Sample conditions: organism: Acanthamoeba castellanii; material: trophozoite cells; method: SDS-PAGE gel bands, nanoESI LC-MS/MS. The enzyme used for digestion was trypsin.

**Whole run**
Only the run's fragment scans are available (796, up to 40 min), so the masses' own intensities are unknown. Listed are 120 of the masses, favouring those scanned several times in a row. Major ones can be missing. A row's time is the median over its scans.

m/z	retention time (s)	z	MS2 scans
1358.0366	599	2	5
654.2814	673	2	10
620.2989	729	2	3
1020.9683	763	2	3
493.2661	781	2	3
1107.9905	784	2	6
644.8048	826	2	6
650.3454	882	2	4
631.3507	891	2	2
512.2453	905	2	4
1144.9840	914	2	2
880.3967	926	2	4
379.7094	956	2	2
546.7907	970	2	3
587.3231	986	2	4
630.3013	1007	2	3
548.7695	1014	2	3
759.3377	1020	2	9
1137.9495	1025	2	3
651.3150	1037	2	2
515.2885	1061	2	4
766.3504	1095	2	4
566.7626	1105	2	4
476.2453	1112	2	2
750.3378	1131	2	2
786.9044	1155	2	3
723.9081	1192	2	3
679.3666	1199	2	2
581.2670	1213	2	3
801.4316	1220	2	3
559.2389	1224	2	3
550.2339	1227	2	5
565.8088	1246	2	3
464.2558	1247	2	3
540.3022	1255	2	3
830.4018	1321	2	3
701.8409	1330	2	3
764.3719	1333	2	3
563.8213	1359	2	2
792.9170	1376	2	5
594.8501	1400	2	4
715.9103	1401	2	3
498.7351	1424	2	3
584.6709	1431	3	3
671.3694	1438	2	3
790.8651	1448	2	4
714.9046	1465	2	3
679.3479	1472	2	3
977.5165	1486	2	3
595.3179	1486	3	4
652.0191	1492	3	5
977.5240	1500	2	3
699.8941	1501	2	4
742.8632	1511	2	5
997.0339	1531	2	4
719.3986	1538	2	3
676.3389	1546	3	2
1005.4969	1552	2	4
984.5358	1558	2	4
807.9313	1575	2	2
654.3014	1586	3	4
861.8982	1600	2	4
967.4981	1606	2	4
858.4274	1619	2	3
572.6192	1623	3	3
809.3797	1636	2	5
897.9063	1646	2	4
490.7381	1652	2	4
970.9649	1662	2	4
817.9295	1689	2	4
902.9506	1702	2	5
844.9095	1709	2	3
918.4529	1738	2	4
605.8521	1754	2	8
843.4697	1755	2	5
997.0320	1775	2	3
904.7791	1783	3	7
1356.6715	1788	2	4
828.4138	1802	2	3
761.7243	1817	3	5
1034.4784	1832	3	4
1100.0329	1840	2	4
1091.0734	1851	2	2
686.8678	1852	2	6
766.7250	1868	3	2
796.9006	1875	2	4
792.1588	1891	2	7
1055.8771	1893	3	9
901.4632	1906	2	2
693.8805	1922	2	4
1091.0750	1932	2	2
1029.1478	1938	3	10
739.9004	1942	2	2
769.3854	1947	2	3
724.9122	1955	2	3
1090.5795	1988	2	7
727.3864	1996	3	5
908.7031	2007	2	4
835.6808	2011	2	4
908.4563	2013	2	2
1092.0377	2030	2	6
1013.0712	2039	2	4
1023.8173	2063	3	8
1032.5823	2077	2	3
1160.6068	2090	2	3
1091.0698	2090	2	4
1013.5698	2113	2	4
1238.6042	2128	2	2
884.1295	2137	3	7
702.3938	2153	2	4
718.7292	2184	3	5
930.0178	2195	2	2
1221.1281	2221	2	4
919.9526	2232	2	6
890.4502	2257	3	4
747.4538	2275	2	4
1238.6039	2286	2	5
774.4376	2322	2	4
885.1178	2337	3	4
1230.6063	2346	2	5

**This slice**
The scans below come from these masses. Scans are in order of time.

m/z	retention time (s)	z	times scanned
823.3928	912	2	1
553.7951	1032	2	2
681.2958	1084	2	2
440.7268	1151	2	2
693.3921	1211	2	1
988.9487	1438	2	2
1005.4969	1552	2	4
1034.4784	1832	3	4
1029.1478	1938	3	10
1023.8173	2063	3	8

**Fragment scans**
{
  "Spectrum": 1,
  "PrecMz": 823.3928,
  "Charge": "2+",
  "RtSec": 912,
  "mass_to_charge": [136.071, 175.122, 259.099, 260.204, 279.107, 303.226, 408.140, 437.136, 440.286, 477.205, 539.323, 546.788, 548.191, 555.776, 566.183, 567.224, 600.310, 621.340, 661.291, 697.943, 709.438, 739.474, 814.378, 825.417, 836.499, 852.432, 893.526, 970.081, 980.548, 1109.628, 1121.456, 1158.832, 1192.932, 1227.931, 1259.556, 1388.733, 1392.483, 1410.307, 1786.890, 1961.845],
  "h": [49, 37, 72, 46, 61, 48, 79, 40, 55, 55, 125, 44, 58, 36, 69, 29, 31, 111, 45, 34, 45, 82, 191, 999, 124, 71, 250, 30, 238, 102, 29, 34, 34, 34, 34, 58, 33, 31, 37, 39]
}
Proposed peptide: EEYDESGPSIVHRK, 0.99
Matched peaks: 259.10 -> b2; 303.23 -> y2; 440.29 -> y3; 539.32 -> y4; 546.79 -> y10-NH3^2; 739.47 -> y6; 814.38 -> prec-H2O^2; 836.50 -> y7; 893.53 -> y8; 980.55 -> y9; 1109.63 -> y10

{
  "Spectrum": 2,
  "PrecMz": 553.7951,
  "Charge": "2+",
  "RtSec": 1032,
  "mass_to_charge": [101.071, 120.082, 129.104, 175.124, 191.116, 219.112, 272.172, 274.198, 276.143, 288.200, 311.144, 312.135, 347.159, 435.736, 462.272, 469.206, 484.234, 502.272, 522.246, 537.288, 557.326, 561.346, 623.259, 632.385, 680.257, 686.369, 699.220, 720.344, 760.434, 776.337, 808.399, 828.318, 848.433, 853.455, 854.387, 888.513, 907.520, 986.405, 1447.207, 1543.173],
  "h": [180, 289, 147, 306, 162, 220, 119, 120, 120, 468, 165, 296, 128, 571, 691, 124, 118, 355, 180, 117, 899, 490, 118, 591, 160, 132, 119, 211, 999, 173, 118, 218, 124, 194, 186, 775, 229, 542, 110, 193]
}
Proposed peptide: AFQQAVSTVR, 0.99
Matched peaks: 101.07 -> imm. Q; 120.08 -> imm. F; 175.12 -> y1; 191.12 -> a2; 219.11 -> b2; 272.17 -> y5-H2O^2; 274.20 -> y2; 276.14 -> int FQ; 347.16 -> b3; 435.74 -> y8-H2O^2; 462.27 -> y4; 561.35 -> y5; 632.39 -> y6; 760.43 -> y7; 888.51 -> y8

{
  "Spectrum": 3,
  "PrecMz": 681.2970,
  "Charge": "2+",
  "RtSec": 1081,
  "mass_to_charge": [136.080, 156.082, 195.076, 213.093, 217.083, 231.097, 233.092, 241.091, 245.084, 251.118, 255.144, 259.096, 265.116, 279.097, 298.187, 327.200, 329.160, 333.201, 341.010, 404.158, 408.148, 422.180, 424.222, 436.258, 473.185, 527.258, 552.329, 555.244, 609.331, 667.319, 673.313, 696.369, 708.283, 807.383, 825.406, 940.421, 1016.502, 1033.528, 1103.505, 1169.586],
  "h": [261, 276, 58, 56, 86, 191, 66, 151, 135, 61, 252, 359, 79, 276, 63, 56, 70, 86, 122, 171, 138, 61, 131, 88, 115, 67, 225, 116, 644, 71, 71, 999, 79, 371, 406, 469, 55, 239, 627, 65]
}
Compared with scan 1, the neutral mass is about 284.19 Da lighter. Shared peaks include that scan's b2. Moved by the same mass: scan 1's y8 to 609.33 (y6 here), y9 to 696.37 (y7 here).
Proposed peptide: EEYDESGPSIVH, 0.90
Matched peaks: 156.08 -> y1; 217.08 -> int ES; 231.10 -> a2; 241.09 -> b2-H2O; 255.14 -> y2; 259.10 -> b2; 279.10 -> int YD; 404.16 -> b3-H2O; 408.15 -> int EYD; 552.33 -> y5; 609.33 -> y6; 696.37 -> y7; 807.38 -> y8-H2O; 825.41 -> y8; 940.42 -> y9; 1103.51 -> y10

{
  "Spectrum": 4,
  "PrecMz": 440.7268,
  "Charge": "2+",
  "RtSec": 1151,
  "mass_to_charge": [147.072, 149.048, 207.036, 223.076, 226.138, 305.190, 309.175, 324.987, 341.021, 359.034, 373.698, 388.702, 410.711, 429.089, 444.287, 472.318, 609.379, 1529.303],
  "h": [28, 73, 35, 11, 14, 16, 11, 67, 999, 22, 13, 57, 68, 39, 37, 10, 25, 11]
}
Proposed peptide: unidentified

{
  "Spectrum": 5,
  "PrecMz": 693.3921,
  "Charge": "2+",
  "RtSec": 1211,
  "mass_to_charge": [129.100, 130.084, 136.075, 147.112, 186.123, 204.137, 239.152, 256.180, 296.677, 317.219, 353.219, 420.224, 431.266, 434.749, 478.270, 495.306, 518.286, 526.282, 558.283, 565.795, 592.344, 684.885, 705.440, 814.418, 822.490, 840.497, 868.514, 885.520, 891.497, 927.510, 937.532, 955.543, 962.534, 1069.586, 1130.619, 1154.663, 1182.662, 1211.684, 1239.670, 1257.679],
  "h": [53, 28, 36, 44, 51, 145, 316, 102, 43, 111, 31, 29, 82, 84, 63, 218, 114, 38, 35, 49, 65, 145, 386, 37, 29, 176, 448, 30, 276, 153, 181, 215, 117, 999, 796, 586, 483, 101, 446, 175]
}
Proposed peptide: VRPAAPLYSNLGK, 0.99
Matched peaks: 129.10 -> y1-H2O; 130.08 -> y1-NH3; 136.08 -> imm. Y; 147.11 -> y1; 186.12 -> y2-H2O; 204.14 -> y2; 239.15 -> b2-NH3; 256.18 -> b2; 296.68 -> b6^2; 317.22 -> y3; 353.22 -> b3; 431.27 -> y4; 434.75 -> b8^2; 478.27 -> b9^2; 495.31 -> b5; 518.29 -> y5; 526.28 -> b10-H2O^2; 565.80 -> y11^2; 592.34 -> b6; 684.89 -> prec-NH3^2; 705.44 -> b7; 840.50 -> a8; 868.51 -> b8; 891.50 -> y8; 937.53 -> b9-H2O; 955.54 -> b9; 962.53 -> y9; 1069.59 -> b10; 1130.62 -> y11; 1154.66 -> a11; 1182.66 -> b11; 1211.68 -> a12; 1239.67 -> b12

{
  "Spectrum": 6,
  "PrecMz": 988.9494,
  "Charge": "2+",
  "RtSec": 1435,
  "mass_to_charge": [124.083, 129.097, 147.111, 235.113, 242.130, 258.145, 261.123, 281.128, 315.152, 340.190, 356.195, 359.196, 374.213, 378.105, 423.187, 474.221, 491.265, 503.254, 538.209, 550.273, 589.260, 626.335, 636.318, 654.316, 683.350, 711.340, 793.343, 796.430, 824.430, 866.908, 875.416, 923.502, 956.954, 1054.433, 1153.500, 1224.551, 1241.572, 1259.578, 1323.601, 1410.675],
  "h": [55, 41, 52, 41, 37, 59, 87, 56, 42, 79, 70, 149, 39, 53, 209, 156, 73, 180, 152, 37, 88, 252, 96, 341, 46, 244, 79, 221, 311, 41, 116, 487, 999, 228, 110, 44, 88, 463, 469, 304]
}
Proposed peptide: not identified

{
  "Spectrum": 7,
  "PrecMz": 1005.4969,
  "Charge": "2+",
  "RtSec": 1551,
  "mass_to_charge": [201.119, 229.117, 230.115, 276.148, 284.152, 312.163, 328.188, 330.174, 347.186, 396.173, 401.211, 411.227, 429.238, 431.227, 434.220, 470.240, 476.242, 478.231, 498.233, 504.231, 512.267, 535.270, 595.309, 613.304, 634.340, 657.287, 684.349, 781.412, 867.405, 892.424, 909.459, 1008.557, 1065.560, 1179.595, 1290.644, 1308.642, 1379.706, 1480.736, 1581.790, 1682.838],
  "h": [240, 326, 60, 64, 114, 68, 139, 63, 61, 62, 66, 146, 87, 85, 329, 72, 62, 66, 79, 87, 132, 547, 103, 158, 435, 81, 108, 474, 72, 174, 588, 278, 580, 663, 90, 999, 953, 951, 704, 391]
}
Proposed peptide: not identified

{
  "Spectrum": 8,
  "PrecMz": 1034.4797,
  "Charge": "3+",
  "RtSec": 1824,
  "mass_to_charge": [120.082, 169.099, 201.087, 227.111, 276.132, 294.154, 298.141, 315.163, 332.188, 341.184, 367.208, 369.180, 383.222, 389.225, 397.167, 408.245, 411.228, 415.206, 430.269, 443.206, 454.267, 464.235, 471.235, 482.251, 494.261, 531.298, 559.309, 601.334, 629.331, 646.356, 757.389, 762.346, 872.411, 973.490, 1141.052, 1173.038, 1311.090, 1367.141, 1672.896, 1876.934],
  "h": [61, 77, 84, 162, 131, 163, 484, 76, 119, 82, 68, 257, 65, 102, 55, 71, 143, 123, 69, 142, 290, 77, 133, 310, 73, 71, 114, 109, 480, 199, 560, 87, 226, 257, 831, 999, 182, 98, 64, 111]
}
Proposed peptide: APEALFQPSFLGM[Oxidation]ESAGIHETTYNSIM[Oxidation]K, 0.85; something unlisted, 0.15
Matched peaks: 120.08 -> imm. F; 169.10 -> b2; 201.09 -> int EA; 276.13 -> int FQ; 294.15 -> y2; 298.14 -> b3; 315.16 -> int NSI; 341.18 -> a4; 369.18 -> b4; 389.23 -> y3-H2O; 411.23 -> int PEAL; 430.27 -> y4-CH4SO; 454.27 -> a5; 464.24 -> b5-H2O; 482.25 -> b5; 494.26 -> y4; 601.33 -> a6; 629.33 -> b6; 757.39 -> b7; 872.41 -> y7; 973.49 -> y8; 1141.05 -> y21-CH4SO^2; 1173.04 -> y21^2; 1367.14 -> y24^2

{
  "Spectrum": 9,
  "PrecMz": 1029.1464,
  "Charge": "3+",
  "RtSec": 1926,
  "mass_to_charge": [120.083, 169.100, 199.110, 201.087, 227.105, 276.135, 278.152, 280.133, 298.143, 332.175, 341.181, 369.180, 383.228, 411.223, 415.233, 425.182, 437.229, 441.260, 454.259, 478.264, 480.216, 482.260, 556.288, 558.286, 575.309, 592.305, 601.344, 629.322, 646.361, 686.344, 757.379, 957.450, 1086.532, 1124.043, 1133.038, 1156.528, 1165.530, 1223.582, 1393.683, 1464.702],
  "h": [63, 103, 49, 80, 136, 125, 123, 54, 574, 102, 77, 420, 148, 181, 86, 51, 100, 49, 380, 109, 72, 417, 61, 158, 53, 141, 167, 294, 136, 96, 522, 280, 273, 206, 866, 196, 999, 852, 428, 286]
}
Against scan 8, the neutral mass is about 16.00 Da lighter. Shared peaks include scan 8's b2, b3, b4, b5, b6 and b7. Moved by the same mass: that scan's y2 to 278.15, y4 to 478.26.
Proposed peptide: APEALFQPSFLGM[Oxidation]ESAGIHETTYNSIMK, 0.98
Matched peaks: 120.08 -> imm. F; 169.10 -> b2; 199.11 -> int PE-CO; 201.09 -> int EA; 227.11 -> int PE; 276.14 -> int FQ; 278.15 -> y2; 280.13 -> b3-H2O; 298.14 -> b3; 341.18 -> a4; 369.18 -> b4; 411.22 -> int PEAL; 454.26 -> a5; 478.26 -> y4; 482.26 -> b5; 558.29 -> int PEALF; 592.31 -> y5; 629.32 -> b6; 686.34 -> int PEALFQ; 757.38 -> b7; 957.45 -> y8; 1086.53 -> y9; 1156.53 -> y21-NH3^2; 1223.58 -> y10; 1393.68 -> y12; 1464.70 -> y13

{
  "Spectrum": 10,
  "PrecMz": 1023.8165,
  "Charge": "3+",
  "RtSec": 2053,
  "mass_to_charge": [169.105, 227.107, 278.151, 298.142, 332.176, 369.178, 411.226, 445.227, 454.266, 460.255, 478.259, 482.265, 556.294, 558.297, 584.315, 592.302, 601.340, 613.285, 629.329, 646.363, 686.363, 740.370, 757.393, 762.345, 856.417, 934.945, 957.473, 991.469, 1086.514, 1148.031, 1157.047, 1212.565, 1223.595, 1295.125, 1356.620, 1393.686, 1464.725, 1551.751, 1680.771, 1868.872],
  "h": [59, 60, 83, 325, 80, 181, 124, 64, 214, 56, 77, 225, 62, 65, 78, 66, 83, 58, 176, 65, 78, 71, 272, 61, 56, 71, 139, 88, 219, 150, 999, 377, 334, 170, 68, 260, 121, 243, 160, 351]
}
Against scan 9, the neutral mass is about 15.99 Da lighter. The peaks in common include that scan's b7, y2, y4, y5, y9, y10, y12 and y13.
Proposed peptide: APEALFQPSFLGMESAGIHETTYNSIMK, 0.99
Matched peaks: 227.11 -> int PE; 278.15 -> y2; 298.14 -> b3; 369.18 -> b4; 411.23 -> int PEAL; 454.27 -> a5; 460.26 -> y4-H2O; 478.26 -> y4; 482.27 -> b5; 558.30 -> int PEALF; 592.30 -> y5; 601.34 -> a6; 629.33 -> b6; 686.36 -> int PEALFQ; 740.37 -> b7-NH3; 757.39 -> b7; 856.42 -> y7; 934.95 -> y17^2; 957.47 -> y8; 991.47 -> y18^2; 1086.51 -> y9; 1148.03 -> y21-H2O^2; 1157.05 -> y21^2; 1212.57 -> y22-NH3^2; 1223.60 -> y10; 1393.69 -> y12; 1464.73 -> y13; 1551.75 -> y14; 1680.77 -> y15; 1868.87 -> y17

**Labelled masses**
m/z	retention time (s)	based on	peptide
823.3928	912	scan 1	EEYDESGPSIVHRK
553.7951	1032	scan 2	AFQQAVSTVR
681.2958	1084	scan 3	EEYDESGPSIVH
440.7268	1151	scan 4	not assigned
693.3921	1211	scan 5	VRPAAPLYSNLGK
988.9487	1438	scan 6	not assigned
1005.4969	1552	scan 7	not assigned
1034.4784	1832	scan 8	APEALFQPSFLGM[Oxidation]ESAGIHETTYNSIM[Oxidation]K
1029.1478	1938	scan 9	APEALFQPSFLGM[Oxidation]ESAGIHETTYNSIMK
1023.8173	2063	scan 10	APEALFQPSFLGMESAGIHETTYNSIMK